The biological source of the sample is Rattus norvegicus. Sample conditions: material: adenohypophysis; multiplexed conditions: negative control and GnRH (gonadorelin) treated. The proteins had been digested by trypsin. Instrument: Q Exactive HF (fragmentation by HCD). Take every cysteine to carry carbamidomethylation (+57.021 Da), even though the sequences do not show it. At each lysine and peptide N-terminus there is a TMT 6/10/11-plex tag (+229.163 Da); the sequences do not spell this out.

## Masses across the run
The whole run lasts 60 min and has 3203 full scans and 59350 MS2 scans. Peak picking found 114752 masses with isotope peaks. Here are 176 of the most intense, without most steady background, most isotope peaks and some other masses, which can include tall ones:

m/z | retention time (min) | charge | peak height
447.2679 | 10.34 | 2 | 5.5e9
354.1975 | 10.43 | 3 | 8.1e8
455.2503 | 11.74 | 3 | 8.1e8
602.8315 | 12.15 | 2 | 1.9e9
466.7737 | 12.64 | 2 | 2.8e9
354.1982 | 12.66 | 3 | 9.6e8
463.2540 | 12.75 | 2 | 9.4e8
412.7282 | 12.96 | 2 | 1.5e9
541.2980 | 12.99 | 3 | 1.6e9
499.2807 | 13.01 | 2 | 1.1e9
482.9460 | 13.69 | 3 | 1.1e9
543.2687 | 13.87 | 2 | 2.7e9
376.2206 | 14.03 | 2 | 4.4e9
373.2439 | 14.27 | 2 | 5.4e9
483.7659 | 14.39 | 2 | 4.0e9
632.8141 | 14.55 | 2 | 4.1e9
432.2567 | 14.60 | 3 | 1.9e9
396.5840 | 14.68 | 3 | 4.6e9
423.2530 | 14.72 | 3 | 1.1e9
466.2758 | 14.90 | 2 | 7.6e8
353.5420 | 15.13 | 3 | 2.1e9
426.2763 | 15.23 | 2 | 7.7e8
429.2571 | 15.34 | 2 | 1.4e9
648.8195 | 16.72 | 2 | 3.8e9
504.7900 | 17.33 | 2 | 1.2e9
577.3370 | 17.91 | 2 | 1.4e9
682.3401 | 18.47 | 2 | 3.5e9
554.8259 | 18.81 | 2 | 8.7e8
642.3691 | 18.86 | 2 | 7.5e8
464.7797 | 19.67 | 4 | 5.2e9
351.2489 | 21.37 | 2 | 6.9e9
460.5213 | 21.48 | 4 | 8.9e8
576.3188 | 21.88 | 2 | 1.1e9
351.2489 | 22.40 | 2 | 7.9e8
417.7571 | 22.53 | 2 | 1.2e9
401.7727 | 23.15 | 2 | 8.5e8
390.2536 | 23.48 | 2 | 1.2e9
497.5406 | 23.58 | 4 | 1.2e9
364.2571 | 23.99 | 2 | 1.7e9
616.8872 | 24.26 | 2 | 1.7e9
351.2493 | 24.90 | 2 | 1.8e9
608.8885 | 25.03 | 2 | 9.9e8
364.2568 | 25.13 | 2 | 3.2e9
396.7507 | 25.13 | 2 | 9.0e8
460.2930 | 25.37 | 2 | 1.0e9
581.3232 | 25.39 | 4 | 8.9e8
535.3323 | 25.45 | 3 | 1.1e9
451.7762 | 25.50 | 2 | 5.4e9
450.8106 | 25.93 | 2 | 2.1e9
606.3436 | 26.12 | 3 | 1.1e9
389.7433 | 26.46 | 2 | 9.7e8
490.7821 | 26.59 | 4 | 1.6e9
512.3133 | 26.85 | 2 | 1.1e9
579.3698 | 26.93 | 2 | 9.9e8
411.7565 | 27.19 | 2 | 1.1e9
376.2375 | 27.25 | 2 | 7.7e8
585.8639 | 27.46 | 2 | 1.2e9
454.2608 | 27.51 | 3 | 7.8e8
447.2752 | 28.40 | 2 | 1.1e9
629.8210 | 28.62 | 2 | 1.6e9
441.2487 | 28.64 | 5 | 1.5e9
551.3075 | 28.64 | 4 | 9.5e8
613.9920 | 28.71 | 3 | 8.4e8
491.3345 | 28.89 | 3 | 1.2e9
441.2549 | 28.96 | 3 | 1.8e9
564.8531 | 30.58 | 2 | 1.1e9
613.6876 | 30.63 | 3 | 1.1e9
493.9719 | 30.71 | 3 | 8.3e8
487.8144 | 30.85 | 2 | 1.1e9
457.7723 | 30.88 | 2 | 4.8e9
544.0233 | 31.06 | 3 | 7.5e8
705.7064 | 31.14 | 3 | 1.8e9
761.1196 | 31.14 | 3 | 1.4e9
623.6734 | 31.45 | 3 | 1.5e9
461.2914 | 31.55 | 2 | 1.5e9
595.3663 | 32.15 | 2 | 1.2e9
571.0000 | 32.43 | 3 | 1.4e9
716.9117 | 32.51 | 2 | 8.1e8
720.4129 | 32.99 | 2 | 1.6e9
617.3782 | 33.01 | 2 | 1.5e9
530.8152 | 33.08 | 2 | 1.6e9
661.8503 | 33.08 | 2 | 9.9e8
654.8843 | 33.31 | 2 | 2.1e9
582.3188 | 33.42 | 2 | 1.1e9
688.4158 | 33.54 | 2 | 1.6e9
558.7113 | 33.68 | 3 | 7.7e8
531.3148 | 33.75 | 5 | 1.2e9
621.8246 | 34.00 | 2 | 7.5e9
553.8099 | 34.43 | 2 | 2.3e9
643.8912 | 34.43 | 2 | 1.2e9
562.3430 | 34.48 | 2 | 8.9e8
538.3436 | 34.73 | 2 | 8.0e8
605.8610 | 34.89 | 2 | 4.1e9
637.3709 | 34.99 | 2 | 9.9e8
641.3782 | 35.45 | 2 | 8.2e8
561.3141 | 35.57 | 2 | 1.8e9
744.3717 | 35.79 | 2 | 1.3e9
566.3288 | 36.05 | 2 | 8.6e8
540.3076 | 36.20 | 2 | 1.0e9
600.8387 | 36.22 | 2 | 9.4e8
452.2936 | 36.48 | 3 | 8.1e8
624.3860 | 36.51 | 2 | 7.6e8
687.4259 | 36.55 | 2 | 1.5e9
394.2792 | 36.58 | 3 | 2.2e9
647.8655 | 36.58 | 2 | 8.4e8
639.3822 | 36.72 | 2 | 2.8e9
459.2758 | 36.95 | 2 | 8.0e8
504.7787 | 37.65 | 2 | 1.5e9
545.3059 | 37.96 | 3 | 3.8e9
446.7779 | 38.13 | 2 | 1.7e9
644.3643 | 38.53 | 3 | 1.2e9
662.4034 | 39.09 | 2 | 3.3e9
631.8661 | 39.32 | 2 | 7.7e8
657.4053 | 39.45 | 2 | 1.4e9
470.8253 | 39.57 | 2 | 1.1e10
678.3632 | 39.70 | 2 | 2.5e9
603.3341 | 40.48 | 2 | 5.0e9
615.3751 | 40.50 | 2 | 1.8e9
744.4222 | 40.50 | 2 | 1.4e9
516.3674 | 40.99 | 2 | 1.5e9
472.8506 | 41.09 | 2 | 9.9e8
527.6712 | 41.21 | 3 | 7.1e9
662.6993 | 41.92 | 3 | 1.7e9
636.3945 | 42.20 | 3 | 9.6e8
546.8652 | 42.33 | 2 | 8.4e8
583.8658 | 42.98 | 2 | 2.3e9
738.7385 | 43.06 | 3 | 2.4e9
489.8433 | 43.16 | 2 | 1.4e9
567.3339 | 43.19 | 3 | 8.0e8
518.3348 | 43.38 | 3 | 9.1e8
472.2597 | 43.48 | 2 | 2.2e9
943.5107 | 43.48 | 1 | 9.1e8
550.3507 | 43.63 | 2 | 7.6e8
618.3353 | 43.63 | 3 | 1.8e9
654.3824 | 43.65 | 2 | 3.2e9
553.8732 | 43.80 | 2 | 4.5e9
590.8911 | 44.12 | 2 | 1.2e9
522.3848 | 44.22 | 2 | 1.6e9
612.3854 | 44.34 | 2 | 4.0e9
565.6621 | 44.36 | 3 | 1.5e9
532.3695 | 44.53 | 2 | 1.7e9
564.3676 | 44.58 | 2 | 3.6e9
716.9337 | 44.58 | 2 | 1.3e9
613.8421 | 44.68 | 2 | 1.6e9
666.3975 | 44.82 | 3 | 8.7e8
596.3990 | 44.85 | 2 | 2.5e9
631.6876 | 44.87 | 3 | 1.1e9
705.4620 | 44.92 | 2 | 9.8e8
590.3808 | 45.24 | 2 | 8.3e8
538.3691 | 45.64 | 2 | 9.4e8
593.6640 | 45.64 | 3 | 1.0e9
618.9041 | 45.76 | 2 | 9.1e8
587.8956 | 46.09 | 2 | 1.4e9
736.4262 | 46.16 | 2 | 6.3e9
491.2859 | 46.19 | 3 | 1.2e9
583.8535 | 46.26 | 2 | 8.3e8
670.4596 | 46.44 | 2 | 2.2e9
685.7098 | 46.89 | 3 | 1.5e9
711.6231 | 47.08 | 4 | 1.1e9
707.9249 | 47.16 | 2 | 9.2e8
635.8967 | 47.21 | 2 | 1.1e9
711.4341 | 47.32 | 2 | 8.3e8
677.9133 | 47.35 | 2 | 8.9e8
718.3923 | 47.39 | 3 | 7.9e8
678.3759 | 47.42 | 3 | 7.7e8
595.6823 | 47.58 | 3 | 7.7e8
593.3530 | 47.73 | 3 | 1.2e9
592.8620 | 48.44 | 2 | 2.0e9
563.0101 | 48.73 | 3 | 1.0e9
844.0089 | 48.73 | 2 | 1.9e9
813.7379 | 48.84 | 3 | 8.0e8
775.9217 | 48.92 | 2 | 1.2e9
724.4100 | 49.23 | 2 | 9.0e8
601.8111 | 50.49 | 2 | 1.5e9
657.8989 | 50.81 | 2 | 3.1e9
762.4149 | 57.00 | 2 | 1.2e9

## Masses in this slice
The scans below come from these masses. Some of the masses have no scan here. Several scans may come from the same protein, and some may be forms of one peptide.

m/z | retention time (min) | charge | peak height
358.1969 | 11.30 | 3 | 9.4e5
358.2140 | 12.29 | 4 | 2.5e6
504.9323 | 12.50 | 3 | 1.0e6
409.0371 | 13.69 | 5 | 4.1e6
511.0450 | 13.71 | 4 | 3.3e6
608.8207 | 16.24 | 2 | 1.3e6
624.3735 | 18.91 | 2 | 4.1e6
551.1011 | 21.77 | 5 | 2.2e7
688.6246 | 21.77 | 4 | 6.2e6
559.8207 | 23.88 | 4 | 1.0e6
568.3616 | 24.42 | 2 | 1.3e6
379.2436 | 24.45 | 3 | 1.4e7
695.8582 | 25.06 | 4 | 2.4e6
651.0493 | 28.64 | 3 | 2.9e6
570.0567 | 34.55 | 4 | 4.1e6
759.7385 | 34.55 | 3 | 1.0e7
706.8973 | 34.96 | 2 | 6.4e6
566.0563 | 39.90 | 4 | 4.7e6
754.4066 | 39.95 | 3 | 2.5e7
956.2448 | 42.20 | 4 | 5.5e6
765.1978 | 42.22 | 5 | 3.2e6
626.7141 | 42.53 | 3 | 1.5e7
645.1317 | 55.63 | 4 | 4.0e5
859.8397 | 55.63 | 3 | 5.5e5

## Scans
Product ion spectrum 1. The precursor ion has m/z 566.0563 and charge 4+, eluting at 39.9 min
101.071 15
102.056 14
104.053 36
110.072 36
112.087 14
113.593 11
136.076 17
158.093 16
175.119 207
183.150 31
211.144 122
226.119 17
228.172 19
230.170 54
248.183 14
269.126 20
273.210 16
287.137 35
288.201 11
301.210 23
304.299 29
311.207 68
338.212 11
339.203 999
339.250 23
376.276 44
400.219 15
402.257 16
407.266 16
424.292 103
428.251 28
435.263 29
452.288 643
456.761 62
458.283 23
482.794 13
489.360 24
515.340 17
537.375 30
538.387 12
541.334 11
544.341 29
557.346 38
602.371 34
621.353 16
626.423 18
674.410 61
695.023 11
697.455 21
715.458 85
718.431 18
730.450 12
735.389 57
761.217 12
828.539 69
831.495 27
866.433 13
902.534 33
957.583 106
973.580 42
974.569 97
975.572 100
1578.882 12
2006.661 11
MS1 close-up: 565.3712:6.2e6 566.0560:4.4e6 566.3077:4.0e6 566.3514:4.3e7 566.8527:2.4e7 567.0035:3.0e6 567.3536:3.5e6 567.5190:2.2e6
Call: LDYGGMGQEVQVEHIK (probable, 90%)
Interpreted peaks:
  735.389 b5
  230.170 whole tag
  376.276 y1
  110.072 imm. H
  104.053 imm. M
  489.360 y2
  458.283 b2
  626.423 y3
  136.076 imm. Y
  621.353 b3
  101.071 imm. Q
  102.056 imm. E
  482.794 y6-H2O(2+)
  866.433 b6
  541.334 y7(2+)

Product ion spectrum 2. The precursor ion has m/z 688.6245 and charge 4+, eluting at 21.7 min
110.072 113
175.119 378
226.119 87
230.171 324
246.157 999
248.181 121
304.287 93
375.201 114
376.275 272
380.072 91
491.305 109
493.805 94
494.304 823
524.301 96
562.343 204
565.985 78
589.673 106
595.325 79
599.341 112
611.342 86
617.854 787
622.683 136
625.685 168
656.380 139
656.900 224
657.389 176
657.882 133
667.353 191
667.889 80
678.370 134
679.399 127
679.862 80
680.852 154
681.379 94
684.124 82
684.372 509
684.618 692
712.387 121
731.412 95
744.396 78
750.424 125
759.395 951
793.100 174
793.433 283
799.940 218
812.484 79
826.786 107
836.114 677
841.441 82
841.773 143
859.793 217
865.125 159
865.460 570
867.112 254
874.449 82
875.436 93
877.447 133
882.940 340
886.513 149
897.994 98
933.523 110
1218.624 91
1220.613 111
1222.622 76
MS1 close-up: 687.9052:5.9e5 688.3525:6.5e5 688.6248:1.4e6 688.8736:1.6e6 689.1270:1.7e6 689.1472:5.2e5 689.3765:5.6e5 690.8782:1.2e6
Call: KREDCSPADKPYIEEAR (probable, 90%)
Interpreted peaks:
  246.157 y2
  759.395 b9(2+)
  494.304 b4(2+)
  617.854 y8(2+)
  684.618 precursor-NH3(4+)+i
  836.114 b15(3+)
  684.372 precursor-NH3(4+)
  175.119 y1
  882.940 y13(2+)
  230.171 whole tag
  793.433 b14(3+)+i
  859.793 b16(3+)
  793.100 b14(3+)
  625.685 b10(3+)
  877.447 y7
  712.387 b12(3+)
  375.201 y3
  684.124 precursor-H2O(4+)

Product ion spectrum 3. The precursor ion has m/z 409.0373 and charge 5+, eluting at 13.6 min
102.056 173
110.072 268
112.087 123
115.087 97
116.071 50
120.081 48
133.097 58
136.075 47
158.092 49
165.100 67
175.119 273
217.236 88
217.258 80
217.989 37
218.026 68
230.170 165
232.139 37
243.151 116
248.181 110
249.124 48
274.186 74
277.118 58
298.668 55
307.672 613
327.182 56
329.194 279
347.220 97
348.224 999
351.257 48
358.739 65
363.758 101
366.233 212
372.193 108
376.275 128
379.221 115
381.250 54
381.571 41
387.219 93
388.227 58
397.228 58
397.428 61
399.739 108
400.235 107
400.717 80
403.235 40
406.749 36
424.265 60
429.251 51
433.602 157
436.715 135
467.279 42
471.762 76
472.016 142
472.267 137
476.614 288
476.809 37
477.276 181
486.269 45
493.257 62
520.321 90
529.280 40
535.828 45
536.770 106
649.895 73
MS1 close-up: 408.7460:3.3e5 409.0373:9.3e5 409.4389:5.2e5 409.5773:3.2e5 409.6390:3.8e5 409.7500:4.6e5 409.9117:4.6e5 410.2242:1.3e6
Call: KRPESLEEERPGR (confident, 99%)
Interpreted peaks:
  307.672 y5(2+)
  476.614 b8(3+)
  329.194 y3
  175.119 y1
  102.056 imm. E
  230.170 whole tag
  433.602 b7(3+)
  436.715 y7(2+)
  112.087 imm. R-NH3
  243.151 y4(2+)
  372.193 y6(2+)
  536.770 y9(2+)
  363.758 b2-NH3(2+)
  520.321 b5-NH3(2+)
  649.895 b7(2+)
  165.100 y3(2+)
  493.257 y8(2+)
  298.668 y5-H2O(2+)
  158.092 y1-NH3
  232.139 y2

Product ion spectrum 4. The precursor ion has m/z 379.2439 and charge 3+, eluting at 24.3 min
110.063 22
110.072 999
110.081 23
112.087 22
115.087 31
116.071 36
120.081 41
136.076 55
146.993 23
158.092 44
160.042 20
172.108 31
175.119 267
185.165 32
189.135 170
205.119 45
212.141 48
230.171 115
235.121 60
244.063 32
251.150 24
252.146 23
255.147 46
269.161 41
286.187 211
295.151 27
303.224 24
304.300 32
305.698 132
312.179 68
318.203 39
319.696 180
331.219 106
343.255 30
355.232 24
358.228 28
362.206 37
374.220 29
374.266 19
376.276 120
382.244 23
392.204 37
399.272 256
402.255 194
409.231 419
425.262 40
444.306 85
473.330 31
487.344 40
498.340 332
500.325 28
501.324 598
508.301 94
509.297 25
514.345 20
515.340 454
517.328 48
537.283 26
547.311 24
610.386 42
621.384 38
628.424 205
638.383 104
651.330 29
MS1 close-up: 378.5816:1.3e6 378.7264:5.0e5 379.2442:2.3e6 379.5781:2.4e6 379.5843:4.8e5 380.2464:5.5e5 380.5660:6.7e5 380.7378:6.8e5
Call: TAIIVPHR (confident, 99%)
Interpreted peaks:
  110.072 imm. H
  515.340 b3
  409.231 y3
  175.119 y1
  628.424 b4
  402.255 b2
  230.171 whole tag
  331.219 b1
  508.301 y4
  312.179 y2
  235.121 int. PH
  205.119 y3(2+)
  158.092 y1-NH3
  487.344 a3
  621.384 y5
  392.204 y3-NH3
  295.151 y2-NH3
  303.224 a1
  112.087 imm. R-NH3

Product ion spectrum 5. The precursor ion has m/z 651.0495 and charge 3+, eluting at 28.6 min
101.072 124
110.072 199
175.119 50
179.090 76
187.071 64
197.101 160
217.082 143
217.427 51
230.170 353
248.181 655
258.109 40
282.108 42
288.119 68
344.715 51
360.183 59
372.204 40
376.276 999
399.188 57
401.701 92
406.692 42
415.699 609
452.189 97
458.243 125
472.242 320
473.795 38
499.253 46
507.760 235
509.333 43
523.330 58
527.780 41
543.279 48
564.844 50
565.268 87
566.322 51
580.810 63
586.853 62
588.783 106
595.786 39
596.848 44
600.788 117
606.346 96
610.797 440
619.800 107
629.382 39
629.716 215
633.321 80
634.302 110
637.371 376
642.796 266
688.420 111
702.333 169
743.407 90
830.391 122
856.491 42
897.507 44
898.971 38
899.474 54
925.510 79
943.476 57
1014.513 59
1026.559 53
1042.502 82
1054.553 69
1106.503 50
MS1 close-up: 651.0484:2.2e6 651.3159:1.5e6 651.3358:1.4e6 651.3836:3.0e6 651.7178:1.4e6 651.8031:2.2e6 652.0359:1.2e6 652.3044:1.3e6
Call: KVEMVM[+15.9949]APSQK (probable, 95%)
Interpreted peaks:
  376.276 y1
  230.170 whole tag
  629.716 precursor-CH4SO(3+)
  101.072 imm. Q
  688.420 y4
  633.321 y9(2+)
  523.330 b5(2+)
  344.715 y4(2+)
  596.848 b6(2+)
  473.795 b4(2+)

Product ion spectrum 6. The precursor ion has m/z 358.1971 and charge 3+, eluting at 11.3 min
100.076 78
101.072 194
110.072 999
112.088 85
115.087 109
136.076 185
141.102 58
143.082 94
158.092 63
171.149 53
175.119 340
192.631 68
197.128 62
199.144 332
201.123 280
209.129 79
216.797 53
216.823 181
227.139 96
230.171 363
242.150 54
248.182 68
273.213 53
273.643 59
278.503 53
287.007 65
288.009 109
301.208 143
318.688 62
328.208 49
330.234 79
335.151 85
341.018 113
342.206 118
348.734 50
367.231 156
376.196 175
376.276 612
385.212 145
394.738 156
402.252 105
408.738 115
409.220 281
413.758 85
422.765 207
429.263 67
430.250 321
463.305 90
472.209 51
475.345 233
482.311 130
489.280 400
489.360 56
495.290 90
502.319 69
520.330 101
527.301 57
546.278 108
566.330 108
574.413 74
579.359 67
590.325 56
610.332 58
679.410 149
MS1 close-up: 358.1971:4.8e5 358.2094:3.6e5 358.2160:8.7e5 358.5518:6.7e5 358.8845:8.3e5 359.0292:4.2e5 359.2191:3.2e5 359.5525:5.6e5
Call: AEPHSFR (confident, 99%)
Interpreted peaks:
  110.072 imm. H
  230.171 whole tag
  175.119 y1
  430.250 b2
  409.220 y3
  301.208 b1
  546.278 y4
  402.252 a2
  112.088 imm. R-NH3
  158.092 y1-NH3
  273.643 y4(2+)
  527.301 b3
  273.213 a1

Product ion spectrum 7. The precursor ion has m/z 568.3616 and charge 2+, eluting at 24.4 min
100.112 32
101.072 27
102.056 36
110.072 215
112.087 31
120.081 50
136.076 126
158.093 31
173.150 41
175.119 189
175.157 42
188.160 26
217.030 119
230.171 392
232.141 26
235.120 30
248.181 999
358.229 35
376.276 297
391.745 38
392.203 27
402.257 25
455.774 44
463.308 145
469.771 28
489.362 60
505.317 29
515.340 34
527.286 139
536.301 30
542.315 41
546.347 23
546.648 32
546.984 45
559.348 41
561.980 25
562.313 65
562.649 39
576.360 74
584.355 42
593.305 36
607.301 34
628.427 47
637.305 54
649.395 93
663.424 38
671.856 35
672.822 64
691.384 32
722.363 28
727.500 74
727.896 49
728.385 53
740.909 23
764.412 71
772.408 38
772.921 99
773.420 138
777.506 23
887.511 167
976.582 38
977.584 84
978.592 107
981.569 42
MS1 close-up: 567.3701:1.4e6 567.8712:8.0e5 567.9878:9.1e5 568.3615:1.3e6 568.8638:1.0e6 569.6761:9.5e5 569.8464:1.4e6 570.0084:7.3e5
The same neutral mass as scan 4, in a different charge state and at about the same time. The peaks in common include that scan's b2, b3, b4 and y1.
Call: TAIIVPHR (probable, 90%)
Interpreted peaks:
  230.171 whole tag
  110.072 imm. H
  175.119 y1
  727.500 b5
  628.427 b4
  515.340 b3
  158.093 y1-NH3
  112.087 imm. R-NH3
  392.203 y3-NH3
  402.257 b2

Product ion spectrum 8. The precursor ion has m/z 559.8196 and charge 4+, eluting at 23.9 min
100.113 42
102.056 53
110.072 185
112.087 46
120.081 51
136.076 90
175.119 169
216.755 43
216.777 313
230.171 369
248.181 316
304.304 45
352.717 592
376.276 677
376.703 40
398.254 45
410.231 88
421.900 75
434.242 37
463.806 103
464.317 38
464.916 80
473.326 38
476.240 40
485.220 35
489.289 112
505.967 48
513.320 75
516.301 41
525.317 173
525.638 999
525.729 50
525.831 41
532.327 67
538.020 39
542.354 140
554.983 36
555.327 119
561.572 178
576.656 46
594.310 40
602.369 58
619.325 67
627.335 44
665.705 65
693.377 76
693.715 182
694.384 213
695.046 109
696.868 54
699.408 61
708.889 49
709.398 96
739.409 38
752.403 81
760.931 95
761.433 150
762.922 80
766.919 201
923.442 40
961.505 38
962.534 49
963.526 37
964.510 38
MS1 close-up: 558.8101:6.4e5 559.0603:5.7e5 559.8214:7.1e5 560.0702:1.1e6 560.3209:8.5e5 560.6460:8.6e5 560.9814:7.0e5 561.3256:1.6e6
Call: KLGYEAPAEDGRDK (probable, 90%)
Interpreted peaks:
  376.276 y1
  352.717 y4(2+)
  230.171 whole tag
  766.919 b10(2+)
  525.317 b5(2+)
  555.327 precursor-H2O(4+)
  709.398 b9(2+)
  136.076 imm. Y
  410.231 y5(2+)
  102.056 imm. E
  112.087 imm. R-NH3
  594.310 y9(2+)

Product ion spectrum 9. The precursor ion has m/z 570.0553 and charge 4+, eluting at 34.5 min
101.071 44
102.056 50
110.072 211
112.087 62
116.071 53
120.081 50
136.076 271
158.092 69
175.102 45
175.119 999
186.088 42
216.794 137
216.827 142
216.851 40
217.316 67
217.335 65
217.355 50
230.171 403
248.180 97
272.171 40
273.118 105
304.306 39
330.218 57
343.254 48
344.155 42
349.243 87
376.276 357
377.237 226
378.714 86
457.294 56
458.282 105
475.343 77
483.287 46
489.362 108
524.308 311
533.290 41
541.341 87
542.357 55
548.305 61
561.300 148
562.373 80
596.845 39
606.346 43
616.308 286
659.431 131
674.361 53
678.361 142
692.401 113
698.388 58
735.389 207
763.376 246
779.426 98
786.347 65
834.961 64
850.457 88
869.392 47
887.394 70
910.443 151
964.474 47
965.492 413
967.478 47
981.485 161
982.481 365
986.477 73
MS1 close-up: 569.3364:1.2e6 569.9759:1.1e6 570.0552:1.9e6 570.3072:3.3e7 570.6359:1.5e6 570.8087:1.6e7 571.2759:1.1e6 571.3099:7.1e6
Relative to scan 1, this peptide measures about 16.00 Da heavier. The peaks in common include that scan's b2, b5, y1, y2 and y7(2+).
Call: LDYGGM[+15.9949]GQEVQVEHIK (confident, 99%)
Interpreted peaks:
  230.171 whole tag
  376.276 y1
  136.076 imm. Y
  110.072 imm. H
  735.389 b5
  678.361 b4
  489.362 y2
  458.282 b2
  541.341 y7(2+)
  698.388 y10(2+)
  102.056 imm. E
  343.254 b1
  483.287 y6-NH3(2+)
  101.071 imm. Q
  596.845 y8-H2O(2+)
Likely co-fragmented peptide: FFPASADR (2+, m/z 570.31): y1 175.119, b2 524.308, y6 616.308, b4 692.401, y7 763.376, b5 779.426, b7 965.492

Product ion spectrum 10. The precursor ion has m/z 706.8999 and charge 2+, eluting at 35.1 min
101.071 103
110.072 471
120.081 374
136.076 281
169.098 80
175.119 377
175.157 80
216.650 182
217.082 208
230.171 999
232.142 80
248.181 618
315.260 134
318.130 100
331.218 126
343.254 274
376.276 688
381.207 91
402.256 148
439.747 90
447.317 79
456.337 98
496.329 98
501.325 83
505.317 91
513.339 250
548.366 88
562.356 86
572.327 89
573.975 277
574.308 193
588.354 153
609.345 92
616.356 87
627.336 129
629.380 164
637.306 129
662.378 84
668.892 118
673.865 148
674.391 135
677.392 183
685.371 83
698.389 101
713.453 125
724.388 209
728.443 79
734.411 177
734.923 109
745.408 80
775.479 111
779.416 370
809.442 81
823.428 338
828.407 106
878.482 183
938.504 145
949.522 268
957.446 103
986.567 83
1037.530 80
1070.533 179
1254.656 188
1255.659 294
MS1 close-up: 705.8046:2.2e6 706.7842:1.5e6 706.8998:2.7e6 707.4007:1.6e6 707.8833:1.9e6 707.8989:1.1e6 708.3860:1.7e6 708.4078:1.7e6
Call: IIECYEK (confident, 99%)
Interpreted peaks:
  230.171 whole tag
  376.276 y1
  136.076 imm. Y
  343.254 b1
  1070.533 y6
  315.260 a1
  828.407 y4
  957.446 y5
  698.389 precursor-NH3(2+)
  456.337 b2
  505.317 y2
  745.408 b4
  1037.530 b6

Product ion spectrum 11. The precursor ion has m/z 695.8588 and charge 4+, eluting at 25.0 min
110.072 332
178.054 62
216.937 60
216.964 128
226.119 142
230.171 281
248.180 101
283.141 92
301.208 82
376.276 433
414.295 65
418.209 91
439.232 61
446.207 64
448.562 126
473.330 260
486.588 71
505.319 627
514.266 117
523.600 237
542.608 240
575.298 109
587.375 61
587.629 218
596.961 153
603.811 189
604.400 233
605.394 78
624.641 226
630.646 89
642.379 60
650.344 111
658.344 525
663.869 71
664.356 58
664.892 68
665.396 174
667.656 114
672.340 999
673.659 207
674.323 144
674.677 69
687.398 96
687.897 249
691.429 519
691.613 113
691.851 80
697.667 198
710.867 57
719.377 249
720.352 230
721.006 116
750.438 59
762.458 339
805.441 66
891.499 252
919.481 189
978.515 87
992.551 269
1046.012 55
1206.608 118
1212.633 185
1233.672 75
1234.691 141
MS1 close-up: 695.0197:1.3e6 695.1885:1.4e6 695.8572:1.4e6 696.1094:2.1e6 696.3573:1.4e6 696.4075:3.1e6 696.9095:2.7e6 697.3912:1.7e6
Call: RPPYGGYEGHPQGYTEASVEK (confident, 99%)
Interpreted peaks:
  672.340 b10(2+)
  505.319 y2
  376.276 y1
  762.458 y5
  110.072 imm. H
  230.171 whole tag
  992.551 y7
  891.499 y6
  719.377 y11(2+)
  542.608 b13(3+)
  523.600 b12(3+)
  587.629 y14(3+)
  673.659 b16(3+)
  603.811 b9(2+)
  1212.633 y9
  596.961 b14(3+)
  226.119 int. PQ
  448.562 b10(3+)
  1206.608 b9
  575.298 b8(2+)
  283.141 int. PQG
  630.646 b15(3+)
  446.207 int. PQGY
  710.867 y11-NH3(2+)

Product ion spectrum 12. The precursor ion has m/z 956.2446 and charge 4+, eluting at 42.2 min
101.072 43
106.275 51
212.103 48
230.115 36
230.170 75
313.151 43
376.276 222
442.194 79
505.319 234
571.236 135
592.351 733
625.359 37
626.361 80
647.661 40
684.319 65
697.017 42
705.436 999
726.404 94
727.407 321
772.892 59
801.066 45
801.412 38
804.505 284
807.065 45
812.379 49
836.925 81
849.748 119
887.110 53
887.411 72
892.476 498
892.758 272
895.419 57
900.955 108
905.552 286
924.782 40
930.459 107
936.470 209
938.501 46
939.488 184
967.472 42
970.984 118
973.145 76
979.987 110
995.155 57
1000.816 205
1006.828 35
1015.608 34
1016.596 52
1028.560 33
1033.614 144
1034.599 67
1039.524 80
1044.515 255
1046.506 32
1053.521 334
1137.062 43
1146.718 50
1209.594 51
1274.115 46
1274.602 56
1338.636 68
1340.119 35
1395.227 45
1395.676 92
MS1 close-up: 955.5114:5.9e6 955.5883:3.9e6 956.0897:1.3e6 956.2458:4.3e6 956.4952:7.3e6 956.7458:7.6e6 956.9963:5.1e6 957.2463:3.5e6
Call: SQVEQLNHQNHQQASFPSQEELQTVISEK (confident, 99%)
Interpreted peaks:
  705.436 y4
  592.351 y3
  1053.521 b16(2+)
  905.552 y6
  804.505 y5
  892.758 b21(3+)
  1044.515 b16-H2O(2+)
  505.319 y2
  376.276 y1
  936.470 b14(2+)
  1033.614 y7
  571.236 int. PSQEE
  849.748 b20(3+)
  970.984 b15-H2O(2+)
  979.987 b15(2+)
  900.955 b13(2+)
  930.459 b22(3+)
  836.925 b12(2+)
  442.194 int. PSQE
  973.145 b23(3+)
  230.170 whole tag
  1338.636 b21(2+)
  684.319 int. PSQEEL
  772.892 b11(2+)
  1209.594 b19(2+)
  212.103 int. QT-H2O
  1274.115 b20(2+)
  101.072 imm. Q
  313.151 int. PSQ
  230.115 int. QT
  1006.828 b24(3+)
  1015.608 y7-H2O
  1028.560 b7

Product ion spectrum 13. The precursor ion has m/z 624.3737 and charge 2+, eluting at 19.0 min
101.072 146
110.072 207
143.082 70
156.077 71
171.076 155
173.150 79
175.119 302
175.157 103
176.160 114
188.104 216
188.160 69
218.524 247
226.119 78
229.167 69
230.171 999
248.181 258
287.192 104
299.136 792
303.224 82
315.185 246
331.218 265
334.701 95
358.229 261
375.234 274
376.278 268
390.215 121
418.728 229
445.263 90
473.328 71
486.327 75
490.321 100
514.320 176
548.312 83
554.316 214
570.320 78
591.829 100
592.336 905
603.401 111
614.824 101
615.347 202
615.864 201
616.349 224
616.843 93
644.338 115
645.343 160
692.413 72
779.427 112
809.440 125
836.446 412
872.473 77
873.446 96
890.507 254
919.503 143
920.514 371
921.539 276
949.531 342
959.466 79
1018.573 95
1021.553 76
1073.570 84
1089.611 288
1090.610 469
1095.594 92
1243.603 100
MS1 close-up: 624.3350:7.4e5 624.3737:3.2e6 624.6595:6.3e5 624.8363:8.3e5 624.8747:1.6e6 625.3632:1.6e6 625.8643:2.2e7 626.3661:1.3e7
Call: QSAELNK (probable, 90%)
Interpreted peaks:
  230.171 whole tag
  376.278 y1
  358.229 b1
  890.507 y6
  615.864 precursor-NH3(2+)
  645.343 b4
  101.072 imm. Q
  603.401 y3
  490.321 y2
  445.263 b2
  872.473 b6

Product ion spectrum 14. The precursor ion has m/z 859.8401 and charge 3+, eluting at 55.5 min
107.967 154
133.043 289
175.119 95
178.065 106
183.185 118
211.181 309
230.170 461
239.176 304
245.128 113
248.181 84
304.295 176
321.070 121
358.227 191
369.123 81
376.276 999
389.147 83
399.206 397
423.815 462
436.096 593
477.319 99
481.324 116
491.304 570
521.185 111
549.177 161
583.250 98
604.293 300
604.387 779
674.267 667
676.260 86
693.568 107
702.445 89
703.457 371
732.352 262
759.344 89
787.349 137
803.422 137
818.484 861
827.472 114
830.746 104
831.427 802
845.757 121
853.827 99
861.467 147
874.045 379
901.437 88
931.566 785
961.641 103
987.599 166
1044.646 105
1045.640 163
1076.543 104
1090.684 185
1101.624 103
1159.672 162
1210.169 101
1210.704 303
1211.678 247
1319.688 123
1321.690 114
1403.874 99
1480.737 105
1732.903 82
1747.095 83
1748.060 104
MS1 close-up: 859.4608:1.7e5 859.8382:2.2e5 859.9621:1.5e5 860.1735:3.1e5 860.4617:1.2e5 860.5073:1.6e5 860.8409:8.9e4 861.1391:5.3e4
Call: QMDQVPFVSLIEDLKK (confident, 99%)
Interpreted peaks:
  376.276 y1
  831.427 b5
  423.815 y3(2+)
  230.170 whole tag
  874.045 y11(2+)
  604.293 b3
  732.352 b4
  358.227 b1
  1090.684 y5
  987.599 y13(2+)
  803.422 a5
  481.324 y4(2+)
  961.641 y4
  1101.624 b15(2+)
  1403.874 y8
  853.827 precursor-H2O(3+)
  702.445 y8(2+)
  1747.095 y11

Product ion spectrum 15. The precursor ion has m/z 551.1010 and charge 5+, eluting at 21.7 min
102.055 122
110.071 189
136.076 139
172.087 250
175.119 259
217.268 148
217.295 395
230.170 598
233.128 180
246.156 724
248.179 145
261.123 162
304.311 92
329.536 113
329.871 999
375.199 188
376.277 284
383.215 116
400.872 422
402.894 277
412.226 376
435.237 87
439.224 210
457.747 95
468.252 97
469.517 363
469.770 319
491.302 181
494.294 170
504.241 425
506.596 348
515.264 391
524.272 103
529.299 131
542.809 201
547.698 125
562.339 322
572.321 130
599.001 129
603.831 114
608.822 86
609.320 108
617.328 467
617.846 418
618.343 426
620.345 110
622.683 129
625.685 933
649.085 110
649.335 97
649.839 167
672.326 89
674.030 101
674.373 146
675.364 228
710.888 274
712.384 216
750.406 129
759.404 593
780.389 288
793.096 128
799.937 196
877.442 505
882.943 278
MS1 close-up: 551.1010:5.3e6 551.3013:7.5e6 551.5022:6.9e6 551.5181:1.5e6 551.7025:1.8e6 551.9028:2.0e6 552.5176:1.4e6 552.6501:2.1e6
Same neutral mass as scan 2, in a different charge state and at about the same time. Recurring here: scan 2's b10(3+), b12(3+), b14(3+), y1, y2, y3, y7 and y13(2+).
Call: KREDCSPADKPYIEEAR (confident, 99%)
Interpreted peaks:
  329.871 b4(3+)
  625.685 b10(3+)
  246.156 y2
  230.170 whole tag
  759.404 b9(2+)
  877.442 y7
  617.328 y5
  504.241 y4
  412.226 b6(3+)
  506.596 b9(3+)
  780.389 y6
  882.943 y13(2+)
  710.888 y10(2+)
  175.119 y1
  675.364 y9(2+)
  712.384 b12(3+)
  439.224 y7(2+)
  375.199 y3
  233.128 int. PY-CO
  261.123 int. PY
  136.076 imm. Y
  750.406 y11-H2O(2+)
  793.096 b14(3+)
  547.698 precursor-NH3(5+)
  102.055 imm. E
  383.215 b5(3+)
  609.320 b6-NH3(2+)
  468.252 b8(3+)
  608.822 b6-H2O(2+)

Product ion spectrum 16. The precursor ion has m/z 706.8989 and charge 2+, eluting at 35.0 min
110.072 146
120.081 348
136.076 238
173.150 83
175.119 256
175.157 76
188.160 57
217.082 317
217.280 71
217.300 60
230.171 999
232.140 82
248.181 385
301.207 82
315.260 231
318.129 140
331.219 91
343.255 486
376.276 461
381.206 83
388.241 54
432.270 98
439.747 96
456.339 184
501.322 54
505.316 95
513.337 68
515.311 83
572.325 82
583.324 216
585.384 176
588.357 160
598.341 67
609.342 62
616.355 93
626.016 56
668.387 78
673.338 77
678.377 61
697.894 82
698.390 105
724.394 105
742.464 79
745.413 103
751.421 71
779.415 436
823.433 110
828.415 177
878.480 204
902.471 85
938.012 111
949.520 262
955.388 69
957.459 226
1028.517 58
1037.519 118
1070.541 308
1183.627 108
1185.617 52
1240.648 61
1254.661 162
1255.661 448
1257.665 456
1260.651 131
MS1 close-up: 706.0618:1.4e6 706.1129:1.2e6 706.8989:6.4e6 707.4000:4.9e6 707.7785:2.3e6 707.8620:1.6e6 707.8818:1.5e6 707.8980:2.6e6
Same precursor as scan 10 and at about the same time. Shared peaks include that scan's b2, b4, b6, y1, y2, y4, y5 and y6.
Call: IIECYEK (confident, 99%)
Interpreted peaks:
  230.171 whole tag
  343.255 b1
  376.276 y1
  1070.541 y6
  136.076 imm. Y
  315.260 a1
  957.459 y5
  456.339 b2
  828.415 y4
  585.384 b3
  1037.519 b6
  698.390 precursor-NH3(2+)
  745.413 b4
  505.316 y2
  697.894 precursor-H2O(2+)
  668.387 y3

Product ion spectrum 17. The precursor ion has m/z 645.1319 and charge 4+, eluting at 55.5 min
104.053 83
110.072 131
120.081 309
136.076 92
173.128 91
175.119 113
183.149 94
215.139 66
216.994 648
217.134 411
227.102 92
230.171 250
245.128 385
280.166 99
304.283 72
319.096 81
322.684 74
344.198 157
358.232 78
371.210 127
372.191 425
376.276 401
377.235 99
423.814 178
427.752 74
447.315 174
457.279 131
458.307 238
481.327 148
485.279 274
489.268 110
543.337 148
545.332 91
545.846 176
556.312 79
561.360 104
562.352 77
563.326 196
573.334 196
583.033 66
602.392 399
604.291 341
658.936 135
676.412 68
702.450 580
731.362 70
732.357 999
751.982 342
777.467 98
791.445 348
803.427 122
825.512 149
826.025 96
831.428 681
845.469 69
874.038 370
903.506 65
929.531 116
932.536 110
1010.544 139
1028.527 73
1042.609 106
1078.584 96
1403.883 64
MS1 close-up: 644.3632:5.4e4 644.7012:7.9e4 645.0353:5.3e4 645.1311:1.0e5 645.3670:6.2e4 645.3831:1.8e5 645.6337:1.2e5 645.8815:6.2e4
The same neutral mass as scan 14, at another charge and at about the same time. Shared peaks include that scan's b4, b5, y1, y3(2+), y4(2+), y8, y8(2+) and y11(2+).
Call: QMDQVPFVSLIEDLKK (confident, 99%)
Interpreted peaks:
  732.357 b4
  831.428 b5
  702.450 y8(2+)
  217.134 int. PF-CO
  376.276 y1
  602.392 y6(2+)
  245.128 int. PF
  874.038 y11(2+)
  751.982 y9(2+)
  604.291 b3
  120.081 imm. F
  230.171 whole tag
  423.814 y3(2+)
  545.846 y5(2+)
  344.198 int. VPF
  825.512 y10(2+)
  481.327 y4(2+)
  658.936 y7(2+)
  803.427 a5
  489.268 b2
  104.053 imm. M
  358.232 b1
  583.033 y11(3+)
  1403.883 y8

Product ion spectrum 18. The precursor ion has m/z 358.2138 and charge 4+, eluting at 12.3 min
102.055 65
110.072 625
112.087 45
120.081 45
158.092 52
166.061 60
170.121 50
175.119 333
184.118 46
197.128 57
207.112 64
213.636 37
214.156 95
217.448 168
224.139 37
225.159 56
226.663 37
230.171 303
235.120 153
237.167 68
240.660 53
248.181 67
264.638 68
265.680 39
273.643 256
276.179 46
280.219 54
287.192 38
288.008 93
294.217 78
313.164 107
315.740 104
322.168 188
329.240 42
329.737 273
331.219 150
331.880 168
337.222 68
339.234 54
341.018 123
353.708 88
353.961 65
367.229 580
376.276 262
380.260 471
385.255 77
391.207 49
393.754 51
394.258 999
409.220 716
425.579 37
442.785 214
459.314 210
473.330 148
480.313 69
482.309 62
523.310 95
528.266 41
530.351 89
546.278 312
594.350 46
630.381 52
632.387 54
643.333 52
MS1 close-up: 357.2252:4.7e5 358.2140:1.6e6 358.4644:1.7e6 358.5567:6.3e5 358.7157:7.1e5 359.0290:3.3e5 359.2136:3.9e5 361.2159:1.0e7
Against scan 6, the neutral mass is about 357.26 Da heavier. The peaks in common include that scan's y1, y3, y4 and y4(2+).
Call: KAEPHSFR (confident, 99%)
Interpreted peaks:
  394.258 b3(2+)
  409.220 y3
  110.072 imm. H
  175.119 y1
  546.278 y4
  230.171 whole tag
  329.737 b2(2+)
  273.643 y4(2+)
  442.785 b4(2+)
  322.168 y5(2+)
  235.120 int. PH
  313.164 y5-H2O(2+)
  353.708 precursor-H2O(4+)
  294.217 b1(2+)
  385.255 b3-H2O(2+)
  264.638 y4-H2O(2+)
  102.055 imm. E
  353.961 precursor-NH3(4+)
  158.092 y1-NH3
  643.333 y5
  391.207 y3-H2O
  112.087 imm. R-NH3
  120.081 imm. F
  528.266 y4-H2O

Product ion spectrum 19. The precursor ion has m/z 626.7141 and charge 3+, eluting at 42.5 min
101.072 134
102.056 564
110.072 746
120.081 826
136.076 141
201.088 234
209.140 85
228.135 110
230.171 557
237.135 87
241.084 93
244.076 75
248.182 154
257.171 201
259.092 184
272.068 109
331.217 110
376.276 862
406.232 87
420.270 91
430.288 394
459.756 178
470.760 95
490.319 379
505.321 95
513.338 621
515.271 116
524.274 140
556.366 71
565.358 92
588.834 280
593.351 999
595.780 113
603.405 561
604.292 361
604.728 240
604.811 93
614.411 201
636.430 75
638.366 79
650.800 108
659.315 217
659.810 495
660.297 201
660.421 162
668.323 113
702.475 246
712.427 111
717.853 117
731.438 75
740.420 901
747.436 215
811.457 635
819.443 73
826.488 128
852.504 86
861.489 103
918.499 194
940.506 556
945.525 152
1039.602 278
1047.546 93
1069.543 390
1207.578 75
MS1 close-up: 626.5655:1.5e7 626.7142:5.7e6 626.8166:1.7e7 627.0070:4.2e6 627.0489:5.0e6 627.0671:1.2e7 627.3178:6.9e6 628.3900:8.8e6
Call: GLTIPDGGVHVIGGK (confident, 99%)
Interpreted peaks:
  376.276 y1
  110.072 imm. H
  603.405 y4
  230.171 whole tag
  490.319 y3
  588.834 b10(2+)
  1039.602 b9
  702.475 y5
  614.411 b4
  826.488 b6
  228.135 int. IGG
  420.270 y6(2+)
  638.366 b11(2+)

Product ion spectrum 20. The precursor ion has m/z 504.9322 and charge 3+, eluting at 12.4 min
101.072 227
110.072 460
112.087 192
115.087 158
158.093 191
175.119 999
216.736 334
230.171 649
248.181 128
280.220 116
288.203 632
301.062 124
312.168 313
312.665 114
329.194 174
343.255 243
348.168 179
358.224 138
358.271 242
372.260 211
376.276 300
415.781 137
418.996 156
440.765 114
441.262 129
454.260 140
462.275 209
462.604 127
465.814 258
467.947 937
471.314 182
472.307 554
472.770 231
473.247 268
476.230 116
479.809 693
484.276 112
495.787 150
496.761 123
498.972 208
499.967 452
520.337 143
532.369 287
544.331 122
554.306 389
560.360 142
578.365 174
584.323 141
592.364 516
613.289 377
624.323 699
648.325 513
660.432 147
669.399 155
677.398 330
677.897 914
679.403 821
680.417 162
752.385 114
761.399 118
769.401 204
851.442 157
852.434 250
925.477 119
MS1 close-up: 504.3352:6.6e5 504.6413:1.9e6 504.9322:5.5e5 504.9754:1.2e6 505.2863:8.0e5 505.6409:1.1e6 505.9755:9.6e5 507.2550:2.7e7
Call: AAM[+15.9949]ELQPSQHR (probable, 90%)
Interpreted peaks:
  175.119 y1
  624.323 y5
  230.171 whole tag
  648.325 b4
  110.072 imm. H
  101.072 imm. Q
  112.087 imm. R-NH3
  158.093 y1-NH3
  584.323 b4-CH4SO
  312.665 y5(2+)
  752.385 y6

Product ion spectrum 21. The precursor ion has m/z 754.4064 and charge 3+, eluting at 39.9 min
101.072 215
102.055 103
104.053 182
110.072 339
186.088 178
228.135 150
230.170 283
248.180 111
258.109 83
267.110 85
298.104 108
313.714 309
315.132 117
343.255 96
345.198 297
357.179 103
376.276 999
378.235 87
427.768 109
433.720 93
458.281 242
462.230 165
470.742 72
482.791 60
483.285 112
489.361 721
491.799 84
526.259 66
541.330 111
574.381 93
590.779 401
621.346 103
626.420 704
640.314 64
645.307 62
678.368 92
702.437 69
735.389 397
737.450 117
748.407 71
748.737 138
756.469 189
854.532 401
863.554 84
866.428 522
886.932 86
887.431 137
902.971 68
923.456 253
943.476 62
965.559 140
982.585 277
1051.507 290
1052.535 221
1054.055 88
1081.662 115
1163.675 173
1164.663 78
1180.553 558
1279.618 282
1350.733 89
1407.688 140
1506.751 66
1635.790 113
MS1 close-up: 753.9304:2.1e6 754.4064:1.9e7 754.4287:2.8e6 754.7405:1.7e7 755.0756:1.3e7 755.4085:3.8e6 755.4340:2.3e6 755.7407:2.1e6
The same neutral mass as scan 1, in a different charge state and at about the same time. Shared peaks include scan 1's b2, b3, b5, b6, y1, y2, y3 and y7(2+).
Call: LDYGGMGQEVQVEHIK (confident, 99%)
Interpreted peaks:
  376.276 y1
  489.361 y2
  626.420 y3
  1180.553 b9
  866.428 b6
  854.532 y5
  735.389 b5
  110.072 imm. H
  313.714 y3(2+)
  1051.507 b8
  230.170 whole tag
  1279.618 b10
  982.585 y6
  923.456 b7
  458.281 b2
  101.072 imm. Q
  104.053 imm. M
  186.088 int. GQ
  228.135 int. VQ
  965.559 y6-NH3
  1407.688 b11
  748.737 precursor-NH3(3+)
  887.431 b14(2+)+i
  315.132 int. GQE
  737.450 y4-H2O
  1081.662 y7
  1635.790 b13
  483.285 y6-NH3(2+)
  541.330 y7(2+)
  427.768 y5(2+)
  621.346 b3
  357.179 int. QEV
  102.055 imm. E
  343.255 b1
  678.368 b4
  378.235 y4(2+)
  886.932 b14(2+)
  267.110 int. EH
  491.799 y6(2+)
  258.109 int. QE
  748.407 precursor-H2O(3+)
  1506.751 b12
  943.476 b15(2+)
  482.791 y6-H2O(2+)

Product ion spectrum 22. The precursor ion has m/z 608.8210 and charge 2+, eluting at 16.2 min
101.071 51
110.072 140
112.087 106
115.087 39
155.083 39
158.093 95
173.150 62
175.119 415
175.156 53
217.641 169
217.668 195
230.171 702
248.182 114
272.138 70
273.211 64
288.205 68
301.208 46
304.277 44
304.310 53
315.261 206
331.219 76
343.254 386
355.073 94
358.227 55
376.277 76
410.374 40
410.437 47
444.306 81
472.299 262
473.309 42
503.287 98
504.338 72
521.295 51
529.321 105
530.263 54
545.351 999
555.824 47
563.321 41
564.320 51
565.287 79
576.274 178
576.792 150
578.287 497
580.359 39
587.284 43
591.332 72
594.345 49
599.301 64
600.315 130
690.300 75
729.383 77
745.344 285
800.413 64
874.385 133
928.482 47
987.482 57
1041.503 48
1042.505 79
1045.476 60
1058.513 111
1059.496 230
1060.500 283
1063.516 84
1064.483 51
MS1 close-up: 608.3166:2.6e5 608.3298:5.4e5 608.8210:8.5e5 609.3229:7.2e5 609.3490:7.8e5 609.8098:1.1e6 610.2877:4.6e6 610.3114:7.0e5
Call: IEPCAQNR (confident, 98%)
Interpreted peaks:
  230.171 whole tag
  175.119 y1
  343.254 b1
  745.344 y6
  472.299 b2
  315.261 a1
  874.385 y7
  600.315 precursor-NH3(2+)
  112.087 imm. R-NH3
  158.093 y1-NH3
  444.306 a2
  729.383 b4
  272.138 y2-NH3
  800.413 b5
  101.071 imm. Q
  928.482 b6

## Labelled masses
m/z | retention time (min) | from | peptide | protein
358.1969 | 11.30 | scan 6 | AEPHSFR | Tns2
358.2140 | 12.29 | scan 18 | KAEPHSFR | Tns2
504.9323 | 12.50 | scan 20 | AAM[+15.9949]ELQPSQHR | Tns2
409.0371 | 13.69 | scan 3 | KRPESLEEERPGR | RNA-binding protein 12B-A-like (A0A8I6ADB2)
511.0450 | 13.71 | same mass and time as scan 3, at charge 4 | KRPESLEEERPGR | RNA-binding protein 12B-A-like (A0A8I6ADB2)
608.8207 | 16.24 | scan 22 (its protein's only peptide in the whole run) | IEPCAQNR | Cd320 (rests on one peptide)
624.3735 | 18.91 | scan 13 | QSAELNK | Ktn1
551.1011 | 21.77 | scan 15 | KREDCSPADKPYIEEAR | Cmbl
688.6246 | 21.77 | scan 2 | KREDCSPADKPYIEEAR | Cmbl
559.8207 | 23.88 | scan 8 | KLGYEAPAEDGRDK | Tns2
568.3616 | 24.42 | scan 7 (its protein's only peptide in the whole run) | TAIIVPHR | B4galt3 (rests on one peptide)
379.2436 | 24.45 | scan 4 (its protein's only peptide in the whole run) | TAIIVPHR | B4galt3 (rests on one peptide)
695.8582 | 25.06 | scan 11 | RPPYGGYEGHPQGYTEASVEK | Tns2
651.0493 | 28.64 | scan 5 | KVEMVM[+15.9949]APSQK | Ktn1
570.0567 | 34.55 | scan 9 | LDYGGM[+15.9949]GQEVQVEHIK | Cmbl
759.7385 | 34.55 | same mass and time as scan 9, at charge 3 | LDYGGM[+15.9949]GQEVQVEHIK | Cmbl
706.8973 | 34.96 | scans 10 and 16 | IIECYEK | RNA-binding protein 12B-A-like (A0A8I6ADB2)
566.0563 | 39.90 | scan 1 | LDYGGMGQEVQVEHIK | Cmbl
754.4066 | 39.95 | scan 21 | LDYGGMGQEVQVEHIK | Cmbl
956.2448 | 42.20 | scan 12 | SQVEQLNHQNHQQASFPSQEELQTVISEK | Ktn1
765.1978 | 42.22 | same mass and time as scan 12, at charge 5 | SQVEQLNHQNHQQASFPSQEELQTVISEK | Ktn1
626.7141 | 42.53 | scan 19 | GLTIPDGGVHVIGGK | RNA-binding protein 12B-A-like (A0A8I6ADB2)
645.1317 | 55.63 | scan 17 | QMDQVPFVSLIEDLKK | Ktn1
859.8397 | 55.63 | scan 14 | QMDQVPFVSLIEDLKK | Ktn1

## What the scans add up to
- Scans 1, 2, 9, 15 and 21: 2 peptides of Carboxymethylenebutenolidase homolog (Cmbl, Q7TP52). These scans cover residues 16-31 and 218-234 of its 245 residues.
- Scans 3, 10, 16 and 19: 3 peptides of RNA-binding protein 12B-A-like (LOC120102832, A0A8I6ADB2). These scans cover residues 25-39 and 365-384 of its 843 residues.
- Scans 5, 12, 13, 14 and 17: 4 peptides of Kinectin 1 (Ktn1, A0A8I6A4W2). These scans cover residues 180-190, 446-452, 788-803 and 950-978 of its 1325 residues.
- Scans 6, 8, 11, 18 and 20: 5 peptides of Tensin 2 (Tns2, A0A8I6AQ81). These scans cover residues 82-89, 326-336, 674-694 and 897-910 of its 1454 residues.